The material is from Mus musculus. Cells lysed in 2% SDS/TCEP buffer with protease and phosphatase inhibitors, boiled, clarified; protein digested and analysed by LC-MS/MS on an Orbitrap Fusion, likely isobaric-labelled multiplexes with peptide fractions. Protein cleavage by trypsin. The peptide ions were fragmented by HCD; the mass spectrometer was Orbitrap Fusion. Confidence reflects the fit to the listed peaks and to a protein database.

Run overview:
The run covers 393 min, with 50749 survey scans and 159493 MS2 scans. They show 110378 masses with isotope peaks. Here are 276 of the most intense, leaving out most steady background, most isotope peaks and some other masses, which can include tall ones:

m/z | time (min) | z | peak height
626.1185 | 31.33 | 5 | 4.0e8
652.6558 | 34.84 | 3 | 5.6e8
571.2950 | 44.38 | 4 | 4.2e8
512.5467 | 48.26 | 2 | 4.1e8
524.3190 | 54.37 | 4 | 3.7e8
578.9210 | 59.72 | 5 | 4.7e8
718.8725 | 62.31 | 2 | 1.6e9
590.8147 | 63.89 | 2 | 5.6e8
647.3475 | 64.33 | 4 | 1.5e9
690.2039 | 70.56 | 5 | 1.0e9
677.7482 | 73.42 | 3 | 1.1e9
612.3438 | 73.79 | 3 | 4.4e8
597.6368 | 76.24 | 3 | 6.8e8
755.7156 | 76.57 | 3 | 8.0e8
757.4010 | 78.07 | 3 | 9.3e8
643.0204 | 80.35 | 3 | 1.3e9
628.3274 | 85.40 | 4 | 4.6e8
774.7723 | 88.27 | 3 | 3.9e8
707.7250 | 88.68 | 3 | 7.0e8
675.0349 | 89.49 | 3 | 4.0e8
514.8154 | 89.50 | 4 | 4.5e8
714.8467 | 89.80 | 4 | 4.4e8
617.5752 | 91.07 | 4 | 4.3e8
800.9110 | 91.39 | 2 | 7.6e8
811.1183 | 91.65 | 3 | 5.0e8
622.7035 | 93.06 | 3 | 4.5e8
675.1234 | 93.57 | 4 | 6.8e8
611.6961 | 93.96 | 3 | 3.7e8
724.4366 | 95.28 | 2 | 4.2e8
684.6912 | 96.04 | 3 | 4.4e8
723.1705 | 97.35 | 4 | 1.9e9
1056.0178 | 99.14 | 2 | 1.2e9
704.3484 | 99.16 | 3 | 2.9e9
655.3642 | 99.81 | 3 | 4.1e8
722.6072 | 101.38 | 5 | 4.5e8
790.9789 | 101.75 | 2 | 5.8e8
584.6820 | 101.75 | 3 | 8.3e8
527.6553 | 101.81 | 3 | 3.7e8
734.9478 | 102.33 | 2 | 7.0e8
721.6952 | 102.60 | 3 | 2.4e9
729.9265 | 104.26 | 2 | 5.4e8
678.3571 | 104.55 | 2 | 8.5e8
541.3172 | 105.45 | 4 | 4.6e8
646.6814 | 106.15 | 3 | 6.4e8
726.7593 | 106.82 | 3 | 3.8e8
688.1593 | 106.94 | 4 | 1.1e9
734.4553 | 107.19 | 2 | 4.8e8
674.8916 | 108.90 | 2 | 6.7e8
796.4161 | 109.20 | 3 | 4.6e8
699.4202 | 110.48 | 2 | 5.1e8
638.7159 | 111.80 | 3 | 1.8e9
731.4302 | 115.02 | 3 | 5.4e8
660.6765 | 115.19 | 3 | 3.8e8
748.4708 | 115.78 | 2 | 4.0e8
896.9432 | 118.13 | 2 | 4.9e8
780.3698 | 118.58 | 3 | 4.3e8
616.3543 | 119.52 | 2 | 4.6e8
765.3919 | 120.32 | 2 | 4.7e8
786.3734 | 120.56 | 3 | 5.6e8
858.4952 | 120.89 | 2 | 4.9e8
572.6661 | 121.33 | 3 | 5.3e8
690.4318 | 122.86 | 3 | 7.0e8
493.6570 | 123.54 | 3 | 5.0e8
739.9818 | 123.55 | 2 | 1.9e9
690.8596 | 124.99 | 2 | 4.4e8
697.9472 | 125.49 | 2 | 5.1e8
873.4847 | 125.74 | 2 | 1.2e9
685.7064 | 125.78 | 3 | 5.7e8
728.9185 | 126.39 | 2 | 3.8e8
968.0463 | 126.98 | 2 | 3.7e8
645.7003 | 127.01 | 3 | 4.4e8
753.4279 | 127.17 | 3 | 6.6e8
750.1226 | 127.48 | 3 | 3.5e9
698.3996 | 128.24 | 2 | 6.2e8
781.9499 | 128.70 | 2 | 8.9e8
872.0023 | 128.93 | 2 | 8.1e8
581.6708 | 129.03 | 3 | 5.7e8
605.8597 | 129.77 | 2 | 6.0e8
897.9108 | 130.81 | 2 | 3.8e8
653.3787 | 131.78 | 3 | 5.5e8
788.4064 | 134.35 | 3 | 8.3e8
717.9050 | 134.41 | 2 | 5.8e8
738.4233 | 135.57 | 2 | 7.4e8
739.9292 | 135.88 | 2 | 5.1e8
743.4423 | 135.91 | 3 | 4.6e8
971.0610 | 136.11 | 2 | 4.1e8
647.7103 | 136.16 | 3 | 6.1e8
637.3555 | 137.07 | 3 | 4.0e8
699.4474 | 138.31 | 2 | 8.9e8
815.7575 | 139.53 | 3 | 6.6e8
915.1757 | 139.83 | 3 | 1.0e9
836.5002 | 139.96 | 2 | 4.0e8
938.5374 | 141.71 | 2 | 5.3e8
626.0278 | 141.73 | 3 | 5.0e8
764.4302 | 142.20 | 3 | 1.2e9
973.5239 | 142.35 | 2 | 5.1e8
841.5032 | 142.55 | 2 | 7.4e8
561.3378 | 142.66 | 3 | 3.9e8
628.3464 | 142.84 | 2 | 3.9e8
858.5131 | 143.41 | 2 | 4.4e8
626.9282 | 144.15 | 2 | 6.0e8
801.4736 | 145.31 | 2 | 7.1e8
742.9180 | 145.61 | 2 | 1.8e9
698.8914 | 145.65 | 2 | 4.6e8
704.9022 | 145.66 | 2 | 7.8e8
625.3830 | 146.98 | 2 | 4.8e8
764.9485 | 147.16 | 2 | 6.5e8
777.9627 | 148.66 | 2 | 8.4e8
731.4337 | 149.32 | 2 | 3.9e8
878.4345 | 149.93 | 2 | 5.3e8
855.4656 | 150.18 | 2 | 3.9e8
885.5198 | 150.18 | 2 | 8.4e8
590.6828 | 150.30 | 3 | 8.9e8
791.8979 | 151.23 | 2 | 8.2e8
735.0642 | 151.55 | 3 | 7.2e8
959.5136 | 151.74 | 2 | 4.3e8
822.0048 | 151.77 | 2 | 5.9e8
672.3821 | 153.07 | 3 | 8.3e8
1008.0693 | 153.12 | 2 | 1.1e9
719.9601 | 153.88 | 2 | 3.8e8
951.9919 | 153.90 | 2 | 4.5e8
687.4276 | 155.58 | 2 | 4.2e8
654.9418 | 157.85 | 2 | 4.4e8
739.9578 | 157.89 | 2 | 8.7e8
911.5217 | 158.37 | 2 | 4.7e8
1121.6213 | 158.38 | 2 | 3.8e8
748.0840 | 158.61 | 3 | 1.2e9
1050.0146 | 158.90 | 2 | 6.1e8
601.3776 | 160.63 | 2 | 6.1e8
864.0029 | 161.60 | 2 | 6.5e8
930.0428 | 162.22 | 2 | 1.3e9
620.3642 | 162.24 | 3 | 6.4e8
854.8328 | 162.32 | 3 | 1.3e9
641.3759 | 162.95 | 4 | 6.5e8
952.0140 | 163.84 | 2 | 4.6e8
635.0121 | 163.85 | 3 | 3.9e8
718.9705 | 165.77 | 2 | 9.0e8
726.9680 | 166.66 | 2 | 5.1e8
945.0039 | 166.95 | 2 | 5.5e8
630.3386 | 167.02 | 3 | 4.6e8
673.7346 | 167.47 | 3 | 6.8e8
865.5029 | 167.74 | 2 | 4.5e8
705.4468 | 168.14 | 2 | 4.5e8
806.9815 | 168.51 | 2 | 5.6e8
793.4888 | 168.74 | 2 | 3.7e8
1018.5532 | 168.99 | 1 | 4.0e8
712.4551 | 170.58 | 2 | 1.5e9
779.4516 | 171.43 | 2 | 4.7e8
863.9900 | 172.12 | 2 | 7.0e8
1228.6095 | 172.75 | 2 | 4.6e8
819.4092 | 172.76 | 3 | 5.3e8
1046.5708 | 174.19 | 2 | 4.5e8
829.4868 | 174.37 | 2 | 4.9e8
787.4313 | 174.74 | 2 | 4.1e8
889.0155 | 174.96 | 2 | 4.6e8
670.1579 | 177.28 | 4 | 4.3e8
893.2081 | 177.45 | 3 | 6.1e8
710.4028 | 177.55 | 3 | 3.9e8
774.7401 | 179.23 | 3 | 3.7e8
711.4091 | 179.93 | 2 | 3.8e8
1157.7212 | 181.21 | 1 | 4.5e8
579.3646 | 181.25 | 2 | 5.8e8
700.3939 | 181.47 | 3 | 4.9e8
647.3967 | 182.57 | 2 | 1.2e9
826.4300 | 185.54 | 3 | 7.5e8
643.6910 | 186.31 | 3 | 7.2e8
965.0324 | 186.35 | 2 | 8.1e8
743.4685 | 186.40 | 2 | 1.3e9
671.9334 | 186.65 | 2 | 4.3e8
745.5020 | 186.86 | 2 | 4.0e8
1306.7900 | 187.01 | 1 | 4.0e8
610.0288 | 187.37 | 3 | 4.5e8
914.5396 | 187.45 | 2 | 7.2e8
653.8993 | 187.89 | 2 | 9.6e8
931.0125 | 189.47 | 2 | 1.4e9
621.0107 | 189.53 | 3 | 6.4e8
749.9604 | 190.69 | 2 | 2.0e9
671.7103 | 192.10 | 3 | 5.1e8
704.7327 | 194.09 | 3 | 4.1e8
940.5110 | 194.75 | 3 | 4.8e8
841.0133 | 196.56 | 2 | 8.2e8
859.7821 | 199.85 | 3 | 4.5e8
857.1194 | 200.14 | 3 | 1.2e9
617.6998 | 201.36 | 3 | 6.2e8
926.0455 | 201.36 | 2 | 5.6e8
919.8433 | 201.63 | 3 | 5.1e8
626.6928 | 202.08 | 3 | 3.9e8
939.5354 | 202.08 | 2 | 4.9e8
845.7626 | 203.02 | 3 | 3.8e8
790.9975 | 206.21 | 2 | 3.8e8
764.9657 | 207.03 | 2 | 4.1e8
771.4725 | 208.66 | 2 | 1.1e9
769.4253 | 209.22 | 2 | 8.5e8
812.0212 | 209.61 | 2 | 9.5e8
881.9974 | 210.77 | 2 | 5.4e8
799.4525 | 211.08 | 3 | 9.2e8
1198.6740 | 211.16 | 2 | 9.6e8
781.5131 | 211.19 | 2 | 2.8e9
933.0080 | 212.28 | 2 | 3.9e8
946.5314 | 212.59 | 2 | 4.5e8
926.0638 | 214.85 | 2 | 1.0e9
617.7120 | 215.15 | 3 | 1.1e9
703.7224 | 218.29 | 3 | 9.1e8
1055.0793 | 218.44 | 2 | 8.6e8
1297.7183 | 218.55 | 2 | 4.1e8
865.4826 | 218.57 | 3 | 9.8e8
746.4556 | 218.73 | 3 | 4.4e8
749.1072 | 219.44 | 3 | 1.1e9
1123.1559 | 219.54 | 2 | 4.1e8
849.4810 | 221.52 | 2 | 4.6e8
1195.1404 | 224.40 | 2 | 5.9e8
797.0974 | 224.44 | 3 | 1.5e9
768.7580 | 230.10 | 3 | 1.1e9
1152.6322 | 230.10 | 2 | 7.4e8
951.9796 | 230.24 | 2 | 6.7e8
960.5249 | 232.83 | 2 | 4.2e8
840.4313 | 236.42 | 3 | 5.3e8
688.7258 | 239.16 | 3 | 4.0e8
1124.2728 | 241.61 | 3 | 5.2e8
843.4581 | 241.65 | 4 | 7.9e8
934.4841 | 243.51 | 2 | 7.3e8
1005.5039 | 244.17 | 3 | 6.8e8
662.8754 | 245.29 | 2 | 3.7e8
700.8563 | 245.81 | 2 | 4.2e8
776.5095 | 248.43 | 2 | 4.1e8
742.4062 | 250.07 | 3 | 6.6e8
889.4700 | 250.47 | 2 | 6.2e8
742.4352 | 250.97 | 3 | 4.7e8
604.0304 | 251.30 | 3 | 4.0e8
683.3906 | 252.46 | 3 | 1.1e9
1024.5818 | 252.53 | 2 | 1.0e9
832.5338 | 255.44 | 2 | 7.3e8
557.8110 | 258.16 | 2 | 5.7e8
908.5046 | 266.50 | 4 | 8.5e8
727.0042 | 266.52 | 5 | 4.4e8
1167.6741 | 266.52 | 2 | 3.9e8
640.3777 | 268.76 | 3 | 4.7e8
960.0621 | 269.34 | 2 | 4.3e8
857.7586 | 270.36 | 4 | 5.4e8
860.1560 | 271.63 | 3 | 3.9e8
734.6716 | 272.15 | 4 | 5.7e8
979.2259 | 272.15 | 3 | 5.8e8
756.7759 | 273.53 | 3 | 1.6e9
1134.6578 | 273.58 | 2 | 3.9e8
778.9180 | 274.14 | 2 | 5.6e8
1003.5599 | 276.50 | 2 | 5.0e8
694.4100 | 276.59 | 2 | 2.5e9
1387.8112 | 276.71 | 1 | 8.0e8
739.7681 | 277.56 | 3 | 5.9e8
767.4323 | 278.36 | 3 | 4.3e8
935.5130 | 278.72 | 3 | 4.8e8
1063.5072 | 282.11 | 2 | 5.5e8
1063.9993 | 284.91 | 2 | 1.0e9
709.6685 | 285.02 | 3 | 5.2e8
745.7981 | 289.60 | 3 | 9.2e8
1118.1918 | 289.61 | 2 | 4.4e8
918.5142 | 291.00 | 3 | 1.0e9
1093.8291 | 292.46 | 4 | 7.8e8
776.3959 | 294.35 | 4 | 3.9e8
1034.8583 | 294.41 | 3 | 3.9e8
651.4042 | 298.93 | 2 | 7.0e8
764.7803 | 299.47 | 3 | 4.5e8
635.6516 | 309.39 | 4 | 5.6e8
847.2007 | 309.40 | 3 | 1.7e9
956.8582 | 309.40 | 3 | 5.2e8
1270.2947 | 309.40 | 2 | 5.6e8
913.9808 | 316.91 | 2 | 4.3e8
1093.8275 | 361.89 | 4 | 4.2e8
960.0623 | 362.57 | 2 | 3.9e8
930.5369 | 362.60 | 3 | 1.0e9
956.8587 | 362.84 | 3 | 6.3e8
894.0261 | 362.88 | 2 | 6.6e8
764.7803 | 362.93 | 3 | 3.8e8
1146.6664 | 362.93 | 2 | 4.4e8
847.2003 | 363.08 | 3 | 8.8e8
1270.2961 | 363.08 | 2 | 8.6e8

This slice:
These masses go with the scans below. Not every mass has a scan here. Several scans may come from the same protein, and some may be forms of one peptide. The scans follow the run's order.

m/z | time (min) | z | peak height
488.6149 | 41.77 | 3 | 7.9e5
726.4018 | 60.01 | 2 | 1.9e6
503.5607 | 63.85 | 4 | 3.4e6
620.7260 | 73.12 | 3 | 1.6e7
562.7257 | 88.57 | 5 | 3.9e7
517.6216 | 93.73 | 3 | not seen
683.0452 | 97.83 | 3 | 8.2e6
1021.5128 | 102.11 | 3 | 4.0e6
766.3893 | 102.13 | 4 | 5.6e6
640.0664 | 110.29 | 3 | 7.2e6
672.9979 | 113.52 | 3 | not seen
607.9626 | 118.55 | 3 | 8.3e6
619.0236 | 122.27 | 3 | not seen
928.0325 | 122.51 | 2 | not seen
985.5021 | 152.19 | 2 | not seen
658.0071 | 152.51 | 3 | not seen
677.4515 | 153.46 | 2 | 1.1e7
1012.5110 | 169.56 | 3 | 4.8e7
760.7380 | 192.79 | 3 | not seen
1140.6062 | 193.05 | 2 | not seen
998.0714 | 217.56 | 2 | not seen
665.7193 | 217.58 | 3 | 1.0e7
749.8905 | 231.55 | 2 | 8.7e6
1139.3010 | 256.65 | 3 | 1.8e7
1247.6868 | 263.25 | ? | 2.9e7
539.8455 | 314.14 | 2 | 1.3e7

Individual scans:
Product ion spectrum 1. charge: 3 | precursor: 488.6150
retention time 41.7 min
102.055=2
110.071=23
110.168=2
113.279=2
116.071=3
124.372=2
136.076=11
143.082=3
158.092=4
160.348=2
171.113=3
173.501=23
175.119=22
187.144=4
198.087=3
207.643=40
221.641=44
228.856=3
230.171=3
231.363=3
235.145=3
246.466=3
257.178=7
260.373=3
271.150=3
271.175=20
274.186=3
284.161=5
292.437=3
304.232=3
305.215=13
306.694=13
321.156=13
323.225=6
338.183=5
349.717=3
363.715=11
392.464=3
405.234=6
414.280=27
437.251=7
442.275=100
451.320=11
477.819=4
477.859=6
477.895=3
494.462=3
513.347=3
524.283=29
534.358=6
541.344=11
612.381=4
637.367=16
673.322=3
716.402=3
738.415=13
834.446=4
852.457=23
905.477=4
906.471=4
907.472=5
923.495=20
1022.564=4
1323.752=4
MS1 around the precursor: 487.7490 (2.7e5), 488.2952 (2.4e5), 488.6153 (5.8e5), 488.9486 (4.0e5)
Peak assignments: {"110.071": "immonium H", "136.076": "immonium Y", "158.092": "y1-NH3", "171.113": "internal VA", "175.119": "y1", "221.641": "b1^2+", "271.175": "b2^2+", "305.215": "tag ion", "306.694": "b3^2+", "321.156": "y2-NH3", "338.183": "y2", "363.715": "b4^2+", "405.234": "b5-H2O^2+", "414.280": "a1", "437.251": "y3", "442.275": "b1", "513.347": "a2", "524.283": "y4", "541.344": "b2", "612.381": "b3", "637.367": "y5", "738.415": "y6", "834.446": "y7-H2O", "852.457": "y7", "905.477": "y8-H2O", "906.471": "y8-NH3", "907.472": "y8-NH3 isotope", "923.495": "y8", "1022.564": "y9"}
Suggested sequence: (tmtpro)-HVANTLSVYR [99%]

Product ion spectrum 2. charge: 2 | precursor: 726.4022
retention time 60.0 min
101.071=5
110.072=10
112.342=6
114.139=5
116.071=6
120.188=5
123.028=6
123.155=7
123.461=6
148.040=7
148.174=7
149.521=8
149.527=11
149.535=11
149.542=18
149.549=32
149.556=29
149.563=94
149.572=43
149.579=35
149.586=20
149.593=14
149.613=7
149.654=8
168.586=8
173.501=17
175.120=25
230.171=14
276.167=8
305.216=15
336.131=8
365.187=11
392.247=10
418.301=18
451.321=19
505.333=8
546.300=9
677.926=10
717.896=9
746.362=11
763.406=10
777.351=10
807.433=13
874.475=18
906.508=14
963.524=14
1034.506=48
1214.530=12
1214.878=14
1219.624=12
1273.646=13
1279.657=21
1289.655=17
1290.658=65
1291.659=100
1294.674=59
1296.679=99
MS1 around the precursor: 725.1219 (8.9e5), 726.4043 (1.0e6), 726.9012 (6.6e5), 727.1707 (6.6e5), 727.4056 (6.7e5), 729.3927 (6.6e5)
Peak assignments: {"101.071": "immonium Q", "175.120": "y1", "276.167": "y2", "305.216": "tag ion", "418.301": "b1", "546.300": "y5", "717.896": "prec-NH3^2+", "807.433": "b4", "874.475": "y8", "906.508": "b5", "963.524": "b6", "1034.506": "y9"}
Suggested sequence: (tmtpro)-IC(cam)QTVGVNTR [99%]

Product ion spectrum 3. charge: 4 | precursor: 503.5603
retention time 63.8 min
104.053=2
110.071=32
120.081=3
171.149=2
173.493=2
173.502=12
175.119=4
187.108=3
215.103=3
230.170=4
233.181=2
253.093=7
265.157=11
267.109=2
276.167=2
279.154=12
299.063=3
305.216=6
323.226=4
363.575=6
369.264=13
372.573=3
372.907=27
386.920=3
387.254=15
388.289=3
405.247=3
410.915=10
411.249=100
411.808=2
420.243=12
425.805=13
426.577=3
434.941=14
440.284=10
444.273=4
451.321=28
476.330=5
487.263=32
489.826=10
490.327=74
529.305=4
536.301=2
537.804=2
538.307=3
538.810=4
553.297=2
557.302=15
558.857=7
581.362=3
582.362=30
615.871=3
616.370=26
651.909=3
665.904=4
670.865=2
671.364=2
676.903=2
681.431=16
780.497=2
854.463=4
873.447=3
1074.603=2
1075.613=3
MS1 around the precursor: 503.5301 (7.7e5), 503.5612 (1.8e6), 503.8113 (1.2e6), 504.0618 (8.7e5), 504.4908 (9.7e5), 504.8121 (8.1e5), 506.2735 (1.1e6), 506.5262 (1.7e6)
Peak assignments: {"104.053": "immonium M", "110.071": "immonium H", "187.108": "internal DV-CO", "215.103": "internal DV", "253.093": "internal HD", "267.109": "internal EH", "305.216": "tag ion", "369.264": "b1^2+", "372.907": "b4^3+", "411.249": "b5^3+", "425.805": "b2^2+", "444.273": "b6^3+", "451.321": "y1", "490.327": "b3^2+", "558.857": "b4^2+", "582.362": "y2", "616.370": "b5^2+", "665.904": "b6^2+", "681.431": "y3", "780.497": "y4"}
Suggested sequence: (tmtpro)-K(tmtpro)IEHDVVMK(tmtpro) [99%]

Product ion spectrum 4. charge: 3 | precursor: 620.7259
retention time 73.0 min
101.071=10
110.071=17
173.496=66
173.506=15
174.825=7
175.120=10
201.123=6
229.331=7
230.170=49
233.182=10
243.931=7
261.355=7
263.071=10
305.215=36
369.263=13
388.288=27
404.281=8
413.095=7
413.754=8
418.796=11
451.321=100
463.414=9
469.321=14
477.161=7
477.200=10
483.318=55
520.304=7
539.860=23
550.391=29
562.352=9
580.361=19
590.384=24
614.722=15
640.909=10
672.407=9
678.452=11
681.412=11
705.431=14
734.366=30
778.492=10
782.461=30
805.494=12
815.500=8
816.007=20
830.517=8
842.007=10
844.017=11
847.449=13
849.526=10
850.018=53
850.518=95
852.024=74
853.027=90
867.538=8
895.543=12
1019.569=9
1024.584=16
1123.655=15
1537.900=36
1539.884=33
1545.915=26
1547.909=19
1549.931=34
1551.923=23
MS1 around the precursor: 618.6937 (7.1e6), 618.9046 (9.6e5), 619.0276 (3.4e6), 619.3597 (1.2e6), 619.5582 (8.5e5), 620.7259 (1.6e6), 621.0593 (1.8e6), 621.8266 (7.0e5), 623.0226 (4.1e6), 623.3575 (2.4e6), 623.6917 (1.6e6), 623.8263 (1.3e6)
Peak assignments: {"305.215": "tag ion", "369.263": "b1^2+", "418.796": "b2^2+", "451.321": "y1", "483.318": "b3^2+", "539.860": "b4^2+", "562.352": "y2-H2O", "580.361": "y2", "590.384": "b5^2+", "614.722": "prec-H2O^3+", "640.909": "b6^2+", "681.412": "y3", "705.431": "b7^2+", "782.461": "y4", "895.543": "y5", "1024.584": "y6", "1123.655": "y7"}
Suggested sequence: (tmtpro)-K(tmtpro)VEITTEK(tmtpro) [99%]

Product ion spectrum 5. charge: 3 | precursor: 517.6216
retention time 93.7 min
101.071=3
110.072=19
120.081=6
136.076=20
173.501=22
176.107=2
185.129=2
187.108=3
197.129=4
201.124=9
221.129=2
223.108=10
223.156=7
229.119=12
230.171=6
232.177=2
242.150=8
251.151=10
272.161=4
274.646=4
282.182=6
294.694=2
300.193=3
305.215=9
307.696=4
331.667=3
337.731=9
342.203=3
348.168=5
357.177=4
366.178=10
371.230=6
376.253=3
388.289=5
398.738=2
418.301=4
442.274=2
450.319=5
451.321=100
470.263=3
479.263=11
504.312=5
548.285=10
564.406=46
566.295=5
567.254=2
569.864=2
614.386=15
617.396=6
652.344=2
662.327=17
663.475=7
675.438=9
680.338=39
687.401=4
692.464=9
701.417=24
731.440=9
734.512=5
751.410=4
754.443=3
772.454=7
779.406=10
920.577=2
Peak assignments: {"110.072": "immonium H", "136.076": "immonium Y", "201.124": "internal LS", "223.156": "a2", "229.119": "internal LD", "251.151": "b2", "274.646": "b5-H2O^2+", "305.215": "tag ion", "307.696": "y2^2+", "331.667": "b6-H2O^2+", "342.203": "y3-H2O^2+", "348.168": "b3-H2O", "366.178": "b3", "451.321": "y1", "479.263": "b4", "548.285": "b5-H2O", "566.295": "b5", "614.386": "y2", "652.344": "a6", "662.327": "b6-H2O", "680.338": "b6", "701.417": "y3", "751.410": "a7", "754.443": "y4-H2O", "772.454": "y4", "779.406": "b7"}
Suggested sequence: HLDLSNVASYK(tmtpro) [99%]

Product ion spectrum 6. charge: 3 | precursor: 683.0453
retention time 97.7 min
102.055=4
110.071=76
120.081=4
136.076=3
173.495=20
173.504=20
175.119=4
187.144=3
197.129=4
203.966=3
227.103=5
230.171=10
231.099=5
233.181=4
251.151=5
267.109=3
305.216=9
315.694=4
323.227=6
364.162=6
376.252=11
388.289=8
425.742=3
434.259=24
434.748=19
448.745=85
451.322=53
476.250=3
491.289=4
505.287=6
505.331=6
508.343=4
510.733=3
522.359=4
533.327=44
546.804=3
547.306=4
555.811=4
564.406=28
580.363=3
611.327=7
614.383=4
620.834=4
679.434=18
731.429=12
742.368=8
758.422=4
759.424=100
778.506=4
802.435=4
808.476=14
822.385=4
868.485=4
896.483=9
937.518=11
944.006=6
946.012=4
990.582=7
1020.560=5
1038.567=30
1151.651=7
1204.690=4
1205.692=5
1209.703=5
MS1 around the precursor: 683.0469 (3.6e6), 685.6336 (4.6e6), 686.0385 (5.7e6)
Peak assignments: {"102.055": "immonium E", "110.071": "immonium H", "197.129": "internal VP", "227.103": "internal PE", "231.099": "internal TE", "251.151": "internal HI", "267.109": "internal EH", "305.216": "tag ion", "364.162": "internal PEH", "434.259": "b1", "448.745": "b5^2+", "451.322": "y1", "505.287": "b6^2+", "505.331": "a2", "533.327": "b2", "546.804": "b7-H2O^2+", "547.306": "b7-H2O^2+ isotope", "555.811": "b7^2+", "564.406": "y2", "611.327": "b8-H2O^2+", "679.434": "y3", "731.429": "a4", "742.368": "b10^2+", "759.424": "b4", "808.476": "y4", "868.485": "a5", "896.483": "b5", "937.518": "y5", "1020.560": "y6-H2O", "1038.567": "y6", "1151.651": "y7"}
Suggested sequence: (tmtpro)-EVPEHITEEDLK(tmtpro) [99%]

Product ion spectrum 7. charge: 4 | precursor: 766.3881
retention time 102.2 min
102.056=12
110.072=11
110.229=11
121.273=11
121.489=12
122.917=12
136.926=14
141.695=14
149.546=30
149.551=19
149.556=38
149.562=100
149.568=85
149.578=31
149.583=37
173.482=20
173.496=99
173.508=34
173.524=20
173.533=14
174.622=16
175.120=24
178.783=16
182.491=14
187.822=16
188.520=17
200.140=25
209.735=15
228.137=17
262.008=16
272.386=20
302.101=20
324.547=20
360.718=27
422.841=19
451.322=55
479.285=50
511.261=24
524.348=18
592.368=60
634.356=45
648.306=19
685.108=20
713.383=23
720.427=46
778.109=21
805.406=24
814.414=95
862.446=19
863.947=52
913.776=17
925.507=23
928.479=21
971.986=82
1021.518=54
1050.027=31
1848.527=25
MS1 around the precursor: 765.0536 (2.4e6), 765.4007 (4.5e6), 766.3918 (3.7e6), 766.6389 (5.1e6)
Peak assignments: {"102.056": "immonium E", "175.120": "y1", "302.101": "internal EDG", "479.285": "b2", "592.368": "b3", "634.356": "y6", "713.383": "y10^2+", "720.427": "b4", "805.406": "y12-H2O^2+", "814.414": "y12^2+", "863.947": "y13^2+", "928.479": "y14^2+", "971.986": "y15^2+", "1021.518": "b7", "1050.027": "y17^2+"}
Suggested sequence: (tmtpro)-SSIQEDGVSEVSDK(tmtpro)DEDSLASTR [99%]

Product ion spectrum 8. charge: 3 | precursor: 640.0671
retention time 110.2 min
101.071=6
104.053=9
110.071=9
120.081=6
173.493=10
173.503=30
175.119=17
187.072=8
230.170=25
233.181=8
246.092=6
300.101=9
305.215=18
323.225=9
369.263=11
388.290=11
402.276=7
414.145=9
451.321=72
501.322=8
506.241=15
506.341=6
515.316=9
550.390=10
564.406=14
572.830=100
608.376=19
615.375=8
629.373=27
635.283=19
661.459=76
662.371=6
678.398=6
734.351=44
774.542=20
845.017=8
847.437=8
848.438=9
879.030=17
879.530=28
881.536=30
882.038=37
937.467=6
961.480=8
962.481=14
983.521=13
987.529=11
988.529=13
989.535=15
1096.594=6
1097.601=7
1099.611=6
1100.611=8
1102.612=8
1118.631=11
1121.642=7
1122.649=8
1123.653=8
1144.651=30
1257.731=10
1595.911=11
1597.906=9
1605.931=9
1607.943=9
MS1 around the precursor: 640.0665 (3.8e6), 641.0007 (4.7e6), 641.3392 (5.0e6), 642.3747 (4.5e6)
Peak assignments: {"305.215": "tag ion", "369.263": "b1^2+", "451.321": "y1", "564.406": "y2", "572.830": "b4^2+", "629.373": "b5^2+", "661.459": "y3", "774.542": "y4", "1144.651": "b4", "1257.731": "b5"}
Suggested sequence: (tmtpro)-K(tmtpro)YDEIPLK(tmtpro) [40%]; (tmtpro)-K(tmtpro)YDEPILK(tmtpro) [35%]

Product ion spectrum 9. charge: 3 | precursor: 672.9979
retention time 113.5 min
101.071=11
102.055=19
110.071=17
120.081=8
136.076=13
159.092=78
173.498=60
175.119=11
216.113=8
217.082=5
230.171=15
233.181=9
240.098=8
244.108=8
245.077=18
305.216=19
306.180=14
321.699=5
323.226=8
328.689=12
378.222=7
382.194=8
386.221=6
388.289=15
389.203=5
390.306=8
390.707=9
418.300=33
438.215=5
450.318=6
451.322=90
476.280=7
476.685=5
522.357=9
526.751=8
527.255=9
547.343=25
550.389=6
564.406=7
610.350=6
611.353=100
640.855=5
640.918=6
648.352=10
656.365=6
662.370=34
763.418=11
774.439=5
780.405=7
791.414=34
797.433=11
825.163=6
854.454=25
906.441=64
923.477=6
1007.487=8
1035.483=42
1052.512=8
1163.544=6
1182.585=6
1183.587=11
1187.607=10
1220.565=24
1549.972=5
Peak assignments: {"101.071": "immonium Q", "102.055": "immonium E", "159.092": "immonium W", "216.113": "internal GW-CO", "217.082": "internal ED-CO", "244.108": "internal GW", "245.077": "internal ED", "305.216": "tag ion", "306.180": "y2^2+", "390.306": "a1", "390.707": "y3-NH3^2+", "418.300": "b1", "451.322": "y1", "547.343": "b2", "611.353": "y2", "662.370": "b3", "763.418": "a4", "780.405": "y3-NH3", "791.414": "b4", "797.433": "y3", "854.454": "y4", "906.441": "b5", "1007.487": "a6", "1035.483": "b6", "1163.544": "b7", "1220.565": "b8"}
Suggested sequence: (tmtpro)-IEDEDEQGWC(cam)K(tmtpro) [99%]

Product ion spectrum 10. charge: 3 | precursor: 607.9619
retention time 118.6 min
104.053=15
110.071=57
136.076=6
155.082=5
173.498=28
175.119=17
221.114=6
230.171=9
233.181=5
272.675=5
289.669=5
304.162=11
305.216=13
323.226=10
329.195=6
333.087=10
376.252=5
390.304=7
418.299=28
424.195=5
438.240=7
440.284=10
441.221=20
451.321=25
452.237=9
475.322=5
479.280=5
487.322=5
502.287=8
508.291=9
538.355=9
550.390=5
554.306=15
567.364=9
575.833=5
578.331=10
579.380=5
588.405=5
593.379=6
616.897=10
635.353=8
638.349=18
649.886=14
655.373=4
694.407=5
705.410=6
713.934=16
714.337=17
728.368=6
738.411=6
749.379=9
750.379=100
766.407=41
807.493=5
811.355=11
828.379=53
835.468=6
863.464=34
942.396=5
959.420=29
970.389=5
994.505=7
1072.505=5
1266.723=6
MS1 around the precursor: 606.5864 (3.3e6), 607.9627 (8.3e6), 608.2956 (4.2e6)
Peak assignments: {"104.053": "immonium M", "110.071": "immonium H", "175.119": "y1", "221.114": "y3^2+", "304.162": "y2", "305.216": "tag ion", "333.087": "internal C(cam)GD", "390.304": "a1", "418.299": "b1", "424.195": "y3-NH3", "441.221": "y3", "554.306": "y4", "578.331": "b2", "635.353": "b3", "714.337": "y5", "750.379": "b4", "811.355": "y6-NH3", "828.379": "y6", "835.468": "a5", "863.464": "b5", "942.396": "y7-NH3", "959.420": "y7", "994.505": "b6", "1072.505": "y8"}
Suggested sequence: (tmtpro)-LC(cam)GDLMNC(cam)LHER [99%]

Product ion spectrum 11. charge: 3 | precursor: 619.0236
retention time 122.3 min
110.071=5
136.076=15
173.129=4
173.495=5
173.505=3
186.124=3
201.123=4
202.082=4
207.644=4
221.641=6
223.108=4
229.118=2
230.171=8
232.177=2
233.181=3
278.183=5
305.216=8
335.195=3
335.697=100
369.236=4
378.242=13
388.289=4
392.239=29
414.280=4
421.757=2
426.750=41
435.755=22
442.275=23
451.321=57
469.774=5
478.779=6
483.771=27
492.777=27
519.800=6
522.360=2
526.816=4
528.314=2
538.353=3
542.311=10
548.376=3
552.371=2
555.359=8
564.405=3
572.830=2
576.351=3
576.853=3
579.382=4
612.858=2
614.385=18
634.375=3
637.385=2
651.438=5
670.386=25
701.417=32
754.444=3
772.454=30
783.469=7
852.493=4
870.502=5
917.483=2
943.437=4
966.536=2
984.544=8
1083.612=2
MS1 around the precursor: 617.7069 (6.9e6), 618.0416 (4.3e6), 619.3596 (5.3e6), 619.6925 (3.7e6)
Against scan 5, this peptide measures about 304.21 Da heavier. Recurring here: scan 5's y1, y2, y3 and y4. Moved by the same mass: scan 5's b2 to 555.359, b3 to 670.386, b4 to 783.469, b5 to 870.502, b6 to 984.544.
Peak assignments: {"110.071": "immonium H", "136.076": "immonium Y", "173.129": "internal LS-CO", "201.123": "internal LS", "202.082": "internal SN", "221.641": "b1^2+", "229.118": "internal LD", "278.183": "b2^2+", "305.216": "tag ion", "335.697": "b3^2+", "392.239": "b4^2+", "414.280": "a1", "426.750": "b5-H2O^2+", "435.755": "b5^2+", "442.275": "b1", "451.321": "y1", "483.771": "b6-H2O^2+", "492.777": "b6^2+", "542.311": "b7^2+", "555.359": "b2", "614.385": "y2", "670.386": "b3", "701.417": "y3", "754.444": "y4-H2O", "772.454": "y4", "783.469": "b4", "852.493": "b5-H2O", "870.502": "b5", "966.536": "b6-H2O", "984.544": "b6", "1083.612": "b7"}
Suggested sequence: (tmtpro)-HLDLSNVASYK(tmtpro) [99%]

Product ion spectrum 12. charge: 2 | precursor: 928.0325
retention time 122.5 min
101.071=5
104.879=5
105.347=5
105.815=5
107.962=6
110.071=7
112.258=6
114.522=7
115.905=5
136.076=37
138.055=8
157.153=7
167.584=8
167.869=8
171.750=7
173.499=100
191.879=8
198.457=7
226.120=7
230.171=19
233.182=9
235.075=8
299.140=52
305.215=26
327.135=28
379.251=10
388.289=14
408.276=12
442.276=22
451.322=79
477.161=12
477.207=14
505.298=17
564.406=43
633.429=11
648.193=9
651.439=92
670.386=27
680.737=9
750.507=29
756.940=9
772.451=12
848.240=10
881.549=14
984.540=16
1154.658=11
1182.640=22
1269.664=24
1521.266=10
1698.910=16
The same neutral mass as scan 11, at another charge and at about the same time. The peaks in common include that scan's b1, b3, b6, y1 and y4.
Peak assignments: {"110.071": "immonium H", "136.076": "immonium Y", "305.215": "tag ion", "442.276": "b1", "451.322": "y1", "670.386": "b3", "772.451": "y4", "984.540": "b6", "1154.658": "b8"}
Suggested sequence: (tmtpro)-HLDLSNVASYK(tmtpro) [99%]

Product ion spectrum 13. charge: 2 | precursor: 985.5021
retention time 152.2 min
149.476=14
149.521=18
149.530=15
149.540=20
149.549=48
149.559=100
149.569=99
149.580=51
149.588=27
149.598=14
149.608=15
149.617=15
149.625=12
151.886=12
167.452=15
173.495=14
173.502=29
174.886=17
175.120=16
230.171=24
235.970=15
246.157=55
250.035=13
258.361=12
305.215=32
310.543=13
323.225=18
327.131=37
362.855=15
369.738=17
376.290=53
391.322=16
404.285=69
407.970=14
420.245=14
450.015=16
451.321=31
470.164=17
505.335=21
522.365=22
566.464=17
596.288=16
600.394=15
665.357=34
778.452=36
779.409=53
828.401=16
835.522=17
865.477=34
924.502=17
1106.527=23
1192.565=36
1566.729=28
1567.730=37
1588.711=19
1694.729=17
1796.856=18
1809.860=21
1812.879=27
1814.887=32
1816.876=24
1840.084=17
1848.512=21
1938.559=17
Peak assignments: {"175.120": "y1", "246.157": "y2", "305.215": "tag ion", "327.131": "internal PND", "376.290": "a1", "404.285": "b1", "505.335": "b2", "778.452": "b4", "779.409": "y7", "865.477": "b5", "1192.565": "y11", "1566.729": "y14", "1567.730": "y14 isotope"}
Suggested sequence: (tmtpro)-VTC(cam)ISPNDVSFAEAR [99%]

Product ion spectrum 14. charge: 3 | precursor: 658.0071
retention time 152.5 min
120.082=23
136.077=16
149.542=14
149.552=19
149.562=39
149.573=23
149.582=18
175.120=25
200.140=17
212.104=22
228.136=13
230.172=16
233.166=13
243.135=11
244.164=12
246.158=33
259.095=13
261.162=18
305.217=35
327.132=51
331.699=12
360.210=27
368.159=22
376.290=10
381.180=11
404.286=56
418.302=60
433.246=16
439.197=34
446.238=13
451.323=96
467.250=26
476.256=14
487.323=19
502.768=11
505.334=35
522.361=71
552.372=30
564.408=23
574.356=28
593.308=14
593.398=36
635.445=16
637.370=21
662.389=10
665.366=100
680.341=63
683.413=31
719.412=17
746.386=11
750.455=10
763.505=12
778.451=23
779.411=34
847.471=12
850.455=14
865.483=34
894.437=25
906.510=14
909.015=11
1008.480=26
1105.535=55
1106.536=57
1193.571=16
Peak assignments: {"120.082": "immonium F", "175.120": "y1", "246.158": "y2", "305.217": "tag ion", "327.132": "internal PND", "376.290": "a1", "404.286": "b1", "446.238": "y4", "487.323": "b2-H2O", "505.334": "b2", "593.308": "y5", "637.370": "a3", "665.366": "b3", "680.341": "y6", "750.455": "a4", "778.451": "b4", "779.411": "y7", "847.471": "b5-H2O", "865.483": "b5", "894.437": "y8", "1008.480": "y9", "1105.535": "y10", "1106.536": "y10 isotope"}
Suggested sequence: (tmtpro)-VTC(cam)ISPNDVSFAEAR with an M+2 precursor [99%]

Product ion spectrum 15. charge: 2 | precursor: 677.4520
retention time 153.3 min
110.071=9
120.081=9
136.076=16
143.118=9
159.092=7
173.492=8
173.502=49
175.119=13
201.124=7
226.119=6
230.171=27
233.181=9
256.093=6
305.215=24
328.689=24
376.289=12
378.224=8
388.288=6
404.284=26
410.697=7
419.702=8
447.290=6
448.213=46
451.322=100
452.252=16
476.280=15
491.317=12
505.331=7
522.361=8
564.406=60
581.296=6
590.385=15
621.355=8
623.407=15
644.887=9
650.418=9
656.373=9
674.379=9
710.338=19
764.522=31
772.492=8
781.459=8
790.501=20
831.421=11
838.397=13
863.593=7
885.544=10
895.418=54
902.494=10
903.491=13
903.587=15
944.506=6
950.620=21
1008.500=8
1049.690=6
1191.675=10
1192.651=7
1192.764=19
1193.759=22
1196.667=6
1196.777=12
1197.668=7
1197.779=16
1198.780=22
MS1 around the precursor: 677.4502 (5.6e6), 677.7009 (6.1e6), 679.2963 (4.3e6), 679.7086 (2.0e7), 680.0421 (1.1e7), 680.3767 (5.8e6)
Peak assignments: {"305.215": "tag ion", "376.289": "a1", "404.284": "b1", "451.322": "y1", "491.317": "b2", "564.406": "y2", "590.385": "b3", "764.522": "y4", "772.492": "b5-H2O", "790.501": "b5", "863.593": "y5", "903.587": "b6", "950.620": "y6"}
Suggested sequence: (tmtpro)-VSVSLLK(tmtpro) [95%]

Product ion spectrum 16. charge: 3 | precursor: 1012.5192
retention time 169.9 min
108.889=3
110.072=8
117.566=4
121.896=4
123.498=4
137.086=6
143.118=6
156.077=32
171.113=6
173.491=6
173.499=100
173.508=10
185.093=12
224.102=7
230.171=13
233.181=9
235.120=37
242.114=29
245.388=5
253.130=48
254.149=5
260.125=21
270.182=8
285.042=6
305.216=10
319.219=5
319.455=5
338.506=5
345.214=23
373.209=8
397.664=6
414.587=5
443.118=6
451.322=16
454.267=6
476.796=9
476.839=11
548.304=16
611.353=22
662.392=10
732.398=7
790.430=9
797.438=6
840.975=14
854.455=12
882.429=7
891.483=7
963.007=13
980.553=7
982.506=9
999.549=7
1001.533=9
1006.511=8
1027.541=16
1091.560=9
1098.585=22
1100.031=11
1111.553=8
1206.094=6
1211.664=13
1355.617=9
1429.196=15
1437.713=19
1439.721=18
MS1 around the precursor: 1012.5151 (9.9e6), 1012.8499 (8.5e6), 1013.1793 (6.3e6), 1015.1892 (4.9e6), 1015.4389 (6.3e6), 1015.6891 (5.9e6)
Compared with scan 9, the neutral mass is about 1018.56 Da heavier. Recurring here: scan 9's y1, y2, y3 and y4.
Peak assignments: {"305.216": "tag ion", "451.322": "y1", "548.304": "b3", "611.353": "y2", "662.392": "b7^2+", "790.430": "b5", "797.438": "y3", "840.975": "b10^2+", "854.455": "y4", "891.483": "b6", "963.007": "b12^2+", "982.506": "y5", "1006.511": "prec-H2O^3+", "1027.541": "b13^2+", "1091.560": "b14^2+", "1111.553": "y6", "1355.617": "y8"}
Suggested sequence: (tmtpro)-AGDELTK(tmtpro)IEDEDEQGWC(cam)K(tmtpro) [99%]

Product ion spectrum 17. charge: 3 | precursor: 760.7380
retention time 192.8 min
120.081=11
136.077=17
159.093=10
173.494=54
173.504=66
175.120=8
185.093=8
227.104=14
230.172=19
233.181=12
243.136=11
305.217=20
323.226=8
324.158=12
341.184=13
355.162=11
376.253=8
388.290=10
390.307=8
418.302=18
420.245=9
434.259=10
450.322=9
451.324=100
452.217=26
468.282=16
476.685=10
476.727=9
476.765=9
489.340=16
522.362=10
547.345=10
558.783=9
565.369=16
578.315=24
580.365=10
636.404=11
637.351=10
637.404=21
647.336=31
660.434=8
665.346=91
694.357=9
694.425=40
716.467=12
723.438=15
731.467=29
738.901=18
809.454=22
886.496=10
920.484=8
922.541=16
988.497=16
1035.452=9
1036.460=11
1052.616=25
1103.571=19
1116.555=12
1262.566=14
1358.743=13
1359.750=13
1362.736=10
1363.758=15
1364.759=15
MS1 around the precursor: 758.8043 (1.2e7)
Peak assignments: {"159.093": "immonium W", "305.217": "tag ion", "324.158": "internal PPE", "355.162": "internal PEQ", "420.245": "b1", "451.324": "y1", "452.217": "internal PPEQ", "578.315": "b3", "637.351": "a4", "637.404": "y2", "647.336": "b4-H2O", "665.346": "b4", "694.425": "y3", "809.454": "y4", "922.541": "y5", "988.497": "b7", "1116.555": "b8"}
Suggested sequence: (tmtpro)-DSASPPEQLELDGWK(tmtpro) [99%]

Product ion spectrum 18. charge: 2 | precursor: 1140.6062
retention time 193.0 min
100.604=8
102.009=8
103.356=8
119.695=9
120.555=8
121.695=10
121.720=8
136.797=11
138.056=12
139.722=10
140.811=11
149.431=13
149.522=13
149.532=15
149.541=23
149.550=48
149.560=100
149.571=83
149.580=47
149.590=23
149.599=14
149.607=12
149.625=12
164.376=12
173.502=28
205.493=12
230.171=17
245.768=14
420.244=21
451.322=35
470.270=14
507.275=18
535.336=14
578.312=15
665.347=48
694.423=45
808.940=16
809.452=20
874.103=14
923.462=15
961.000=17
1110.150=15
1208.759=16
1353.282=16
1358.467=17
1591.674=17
The same neutral mass as scan 17, at another charge and at about the same time. The peaks in common include scan 17's b1, b3, b4, y1, y3 and y4.
Peak assignments: {"420.244": "b1", "451.322": "y1", "507.275": "b2", "578.312": "b3", "665.347": "b4", "694.423": "y3", "809.452": "y4"}
Suggested sequence: (tmtpro)-DSASPPEQLELDGWK(tmtpro) [99%]

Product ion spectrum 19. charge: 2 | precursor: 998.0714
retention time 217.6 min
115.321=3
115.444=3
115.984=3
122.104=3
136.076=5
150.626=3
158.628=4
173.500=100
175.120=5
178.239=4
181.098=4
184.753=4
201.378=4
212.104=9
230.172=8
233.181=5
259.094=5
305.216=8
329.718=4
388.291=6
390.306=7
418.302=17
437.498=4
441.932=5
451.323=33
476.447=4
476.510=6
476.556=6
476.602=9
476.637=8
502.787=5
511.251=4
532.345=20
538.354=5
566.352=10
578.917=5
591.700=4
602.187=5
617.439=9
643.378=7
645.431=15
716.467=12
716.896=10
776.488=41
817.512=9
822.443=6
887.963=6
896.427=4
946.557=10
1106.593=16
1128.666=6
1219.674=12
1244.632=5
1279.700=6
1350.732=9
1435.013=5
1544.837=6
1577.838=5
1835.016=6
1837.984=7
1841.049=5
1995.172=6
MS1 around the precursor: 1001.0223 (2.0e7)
Peak assignments: {"305.216": "tag ion", "390.306": "a1", "418.302": "b1", "451.323": "y1", "532.345": "b2", "566.352": "y2", "617.439": "a3", "645.431": "b3", "716.467": "b4", "776.488": "y4", "817.512": "b5", "946.557": "b6", "1106.593": "b7", "1219.674": "b8", "1279.700": "y8", "1350.732": "y9", "1544.837": "b11"}
Suggested sequence: (tmtpro)-LNIATEC(cam)LPLDK(tmtpro) [99%]

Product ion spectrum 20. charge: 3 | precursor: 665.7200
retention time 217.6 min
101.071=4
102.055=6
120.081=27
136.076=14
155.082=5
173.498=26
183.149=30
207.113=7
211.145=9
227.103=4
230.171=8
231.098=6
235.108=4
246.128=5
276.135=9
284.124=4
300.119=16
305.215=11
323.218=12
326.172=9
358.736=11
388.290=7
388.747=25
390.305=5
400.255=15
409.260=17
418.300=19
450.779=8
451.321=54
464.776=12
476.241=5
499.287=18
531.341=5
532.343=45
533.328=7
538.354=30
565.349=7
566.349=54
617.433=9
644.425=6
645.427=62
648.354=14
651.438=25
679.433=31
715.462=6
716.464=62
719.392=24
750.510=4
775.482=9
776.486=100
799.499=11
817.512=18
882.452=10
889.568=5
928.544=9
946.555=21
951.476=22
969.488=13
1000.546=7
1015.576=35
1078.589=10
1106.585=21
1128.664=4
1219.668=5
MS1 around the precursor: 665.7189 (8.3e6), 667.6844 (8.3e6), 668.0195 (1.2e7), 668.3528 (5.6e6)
Same neutral mass as scan 19, at another charge and at about the same time. The peaks in common include that scan's b4, b5, b6, b7, b8, y1, y2 and y4.
Peak assignments: {"102.055": "immonium E", "183.149": "internal LP-CO", "211.145": "internal LP", "231.098": "internal TE", "305.215": "tag ion", "326.172": "internal PLD", "388.747": "y4^2+", "390.305": "a1", "418.300": "b1", "451.321": "y1", "532.343": "b2", "566.349": "y2", "617.433": "a3", "645.427": "b3", "679.433": "y3", "716.464": "b4", "776.486": "y4", "799.499": "b5-H2O", "817.512": "b5", "889.568": "y5", "928.544": "b6-H2O", "946.555": "b6", "1078.589": "a7", "1106.585": "b7", "1219.668": "b8"}
Suggested sequence: (tmtpro)-LNIATEC(cam)LPLDK(tmtpro) [99%]

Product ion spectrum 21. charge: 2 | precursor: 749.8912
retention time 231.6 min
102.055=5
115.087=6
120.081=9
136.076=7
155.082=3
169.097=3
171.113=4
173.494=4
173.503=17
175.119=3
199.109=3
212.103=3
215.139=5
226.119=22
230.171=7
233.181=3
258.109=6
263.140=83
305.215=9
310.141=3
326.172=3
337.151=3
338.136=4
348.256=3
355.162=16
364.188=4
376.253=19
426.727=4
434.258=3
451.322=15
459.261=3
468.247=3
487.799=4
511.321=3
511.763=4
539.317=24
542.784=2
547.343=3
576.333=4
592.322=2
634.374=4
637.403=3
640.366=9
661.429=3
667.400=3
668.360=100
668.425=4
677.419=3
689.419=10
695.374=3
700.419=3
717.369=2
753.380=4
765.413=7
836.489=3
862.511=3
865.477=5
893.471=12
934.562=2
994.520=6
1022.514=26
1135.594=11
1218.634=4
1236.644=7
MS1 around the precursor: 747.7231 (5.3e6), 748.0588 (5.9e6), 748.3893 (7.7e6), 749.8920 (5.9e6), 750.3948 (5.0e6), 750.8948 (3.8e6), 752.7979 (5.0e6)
Peak assignments: {"102.055": "immonium E", "120.081": "immonium F", "136.076": "immonium Y", "171.113": "internal TP-CO", "199.109": "internal TP", "215.139": "internal LT", "226.119": "internal PQ", "258.109": "internal QE", "263.140": "y2", "305.215": "tag ion", "337.151": "internal EPQ-H2O", "348.256": "a1", "355.162": "internal EPQ", "364.188": "y3", "376.253": "b1", "459.261": "y4-H2O", "468.247": "internal PQEL", "511.321": "a2", "539.317": "b2", "640.366": "a3", "668.360": "b3", "765.413": "b4", "865.477": "a5", "893.471": "b5", "994.520": "a6", "1022.514": "b6", "1135.594": "b7", "1218.634": "b8-H2O", "1236.644": "b8"}
Suggested sequence: (tmtpro)-AYEPQELTPF [99%]

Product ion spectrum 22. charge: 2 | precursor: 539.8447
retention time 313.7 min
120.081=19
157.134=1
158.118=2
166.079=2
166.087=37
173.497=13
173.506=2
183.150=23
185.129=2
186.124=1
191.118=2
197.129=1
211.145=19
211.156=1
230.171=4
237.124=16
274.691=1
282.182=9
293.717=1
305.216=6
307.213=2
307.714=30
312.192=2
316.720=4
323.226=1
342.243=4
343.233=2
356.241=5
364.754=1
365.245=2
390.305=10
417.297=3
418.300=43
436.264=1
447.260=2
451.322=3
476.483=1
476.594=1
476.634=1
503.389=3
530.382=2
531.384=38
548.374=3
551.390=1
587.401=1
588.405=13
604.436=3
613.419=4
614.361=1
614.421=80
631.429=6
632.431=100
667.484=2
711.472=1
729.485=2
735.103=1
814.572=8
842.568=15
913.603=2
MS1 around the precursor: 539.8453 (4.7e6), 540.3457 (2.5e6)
Peak assignments: {"305.216": "tag ion", "390.305": "a1", "418.300": "b1", "503.389": "a2", "531.384": "b2", "588.405": "b3"}
Suggested sequence: (tmtpro)-LLGVLM(ox)L [75%]

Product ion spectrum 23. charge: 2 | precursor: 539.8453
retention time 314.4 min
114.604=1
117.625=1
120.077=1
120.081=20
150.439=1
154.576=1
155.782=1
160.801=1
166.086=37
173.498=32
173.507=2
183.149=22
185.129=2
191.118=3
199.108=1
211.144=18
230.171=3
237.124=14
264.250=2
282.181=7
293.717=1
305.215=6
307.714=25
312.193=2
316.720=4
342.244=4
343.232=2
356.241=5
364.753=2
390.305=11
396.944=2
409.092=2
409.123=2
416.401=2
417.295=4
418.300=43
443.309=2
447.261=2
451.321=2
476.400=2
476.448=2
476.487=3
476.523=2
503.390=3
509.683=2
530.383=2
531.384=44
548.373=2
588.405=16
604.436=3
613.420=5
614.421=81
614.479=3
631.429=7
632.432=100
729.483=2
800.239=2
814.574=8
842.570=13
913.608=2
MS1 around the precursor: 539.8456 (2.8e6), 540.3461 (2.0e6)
Peak assignments: {"305.215": "tag ion", "390.305": "a1", "418.300": "b1", "503.390": "a2", "531.384": "b2", "588.405": "b3"}
Suggested sequence: (tmtpro)-LLGVLM(ox)L [80%]

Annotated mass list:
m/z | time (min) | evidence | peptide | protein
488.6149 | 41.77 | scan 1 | (tmtpro)-HVANTLSVYR | Pigk
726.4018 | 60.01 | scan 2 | (tmtpro)-IC(cam)QTVGVNTR | Tbcd
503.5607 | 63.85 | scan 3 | (tmtpro)-K(tmtpro)IEHDVVMK(tmtpro) | D8Ertd738e
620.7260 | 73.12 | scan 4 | (tmtpro)-K(tmtpro)VEITTEK(tmtpro) | Pigk
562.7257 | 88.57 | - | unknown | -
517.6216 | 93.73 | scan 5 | HLDLSNVASYK(tmtpro) | Pacsin2
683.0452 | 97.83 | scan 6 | (tmtpro)-EVPEHITEEDLK(tmtpro) | Trmt10c
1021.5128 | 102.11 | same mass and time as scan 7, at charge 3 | (tmtpro)-SSIQEDGVSEVSDK(tmtpro)DEDSLASTR | Trmt10c
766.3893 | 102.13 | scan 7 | (tmtpro)-SSIQEDGVSEVSDK(tmtpro)DEDSLASTR | Trmt10c
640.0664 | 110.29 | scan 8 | (tmtpro)-K(tmtpro)YDEIPLK(tmtpro) (only a guess) | -
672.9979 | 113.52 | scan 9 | (tmtpro)-IEDEDEQGWC(cam)K(tmtpro) | Pacsin2
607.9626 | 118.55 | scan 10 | (tmtpro)-LC(cam)GDLMNC(cam)LHER | Pacsin2
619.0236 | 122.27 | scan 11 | (tmtpro)-HLDLSNVASYK(tmtpro) | Pacsin2
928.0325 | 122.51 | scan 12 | (tmtpro)-HLDLSNVASYK(tmtpro) | Pacsin2
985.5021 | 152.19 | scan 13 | (tmtpro)-VTC(cam)ISPNDVSFAEAR | Tbcd
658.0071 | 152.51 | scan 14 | (tmtpro)-VTC(cam)ISPNDVSFAEAR with an M+2 precursor | Tbcd
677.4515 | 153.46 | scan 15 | (tmtpro)-VSVSLLK(tmtpro) | Tbcd
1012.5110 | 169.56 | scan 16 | (tmtpro)-AGDELTK(tmtpro)IEDEDEQGWC(cam)K(tmtpro) | Pacsin2
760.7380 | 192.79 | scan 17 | (tmtpro)-DSASPPEQLELDGWK(tmtpro) | Trmt10c
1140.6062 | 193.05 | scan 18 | (tmtpro)-DSASPPEQLELDGWK(tmtpro) | Trmt10c
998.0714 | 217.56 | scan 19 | (tmtpro)-LNIATEC(cam)LPLDK(tmtpro) | Trmt10c
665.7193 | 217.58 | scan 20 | (tmtpro)-LNIATEC(cam)LPLDK(tmtpro) | Trmt10c
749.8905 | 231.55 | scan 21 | (tmtpro)-AYEPQELTPF | Tbcd
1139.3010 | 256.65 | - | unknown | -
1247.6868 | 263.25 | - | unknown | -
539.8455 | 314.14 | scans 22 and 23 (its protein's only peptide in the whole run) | (tmtpro)-LLGVLM(ox)L (uncertain) | Ptch1 (or a close relative), if the peptide is right (rests on one peptide)

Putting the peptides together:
- Scans 1 and 4: 2 peptides of GPI-anchor transamidase (Pigk, Q9CXY9). These scans cover residues 61-70 and 309-316 of its 395 residues.
- Scans 2, 13, 14, 15 and 21: 4 peptides of Tubulin-specific chaperone D (Tbcd, Q8BYA0). These scans cover residues 479-488, 803-817, 827-836 and 1042-1048 of its 1196 residues.
- Scans 5, 9, 10, 11, 12 and 16: 4 peptides of Protein kinase C and casein kinase substrate in neurons protein 2 (Pacsin2, Q9WVE8). These scans cover residues 37-48, 254-264 and 449-466 of its 486 residues.
- Scans 6, 7, 17, 18, 19 and 20: 4 peptides of tRNA methyltransferase 10 homolog C (Trmt10c, Q3UFY8). These scans cover residues 49-63, 68-90, 102-113 and 324-335 of its 414 residues.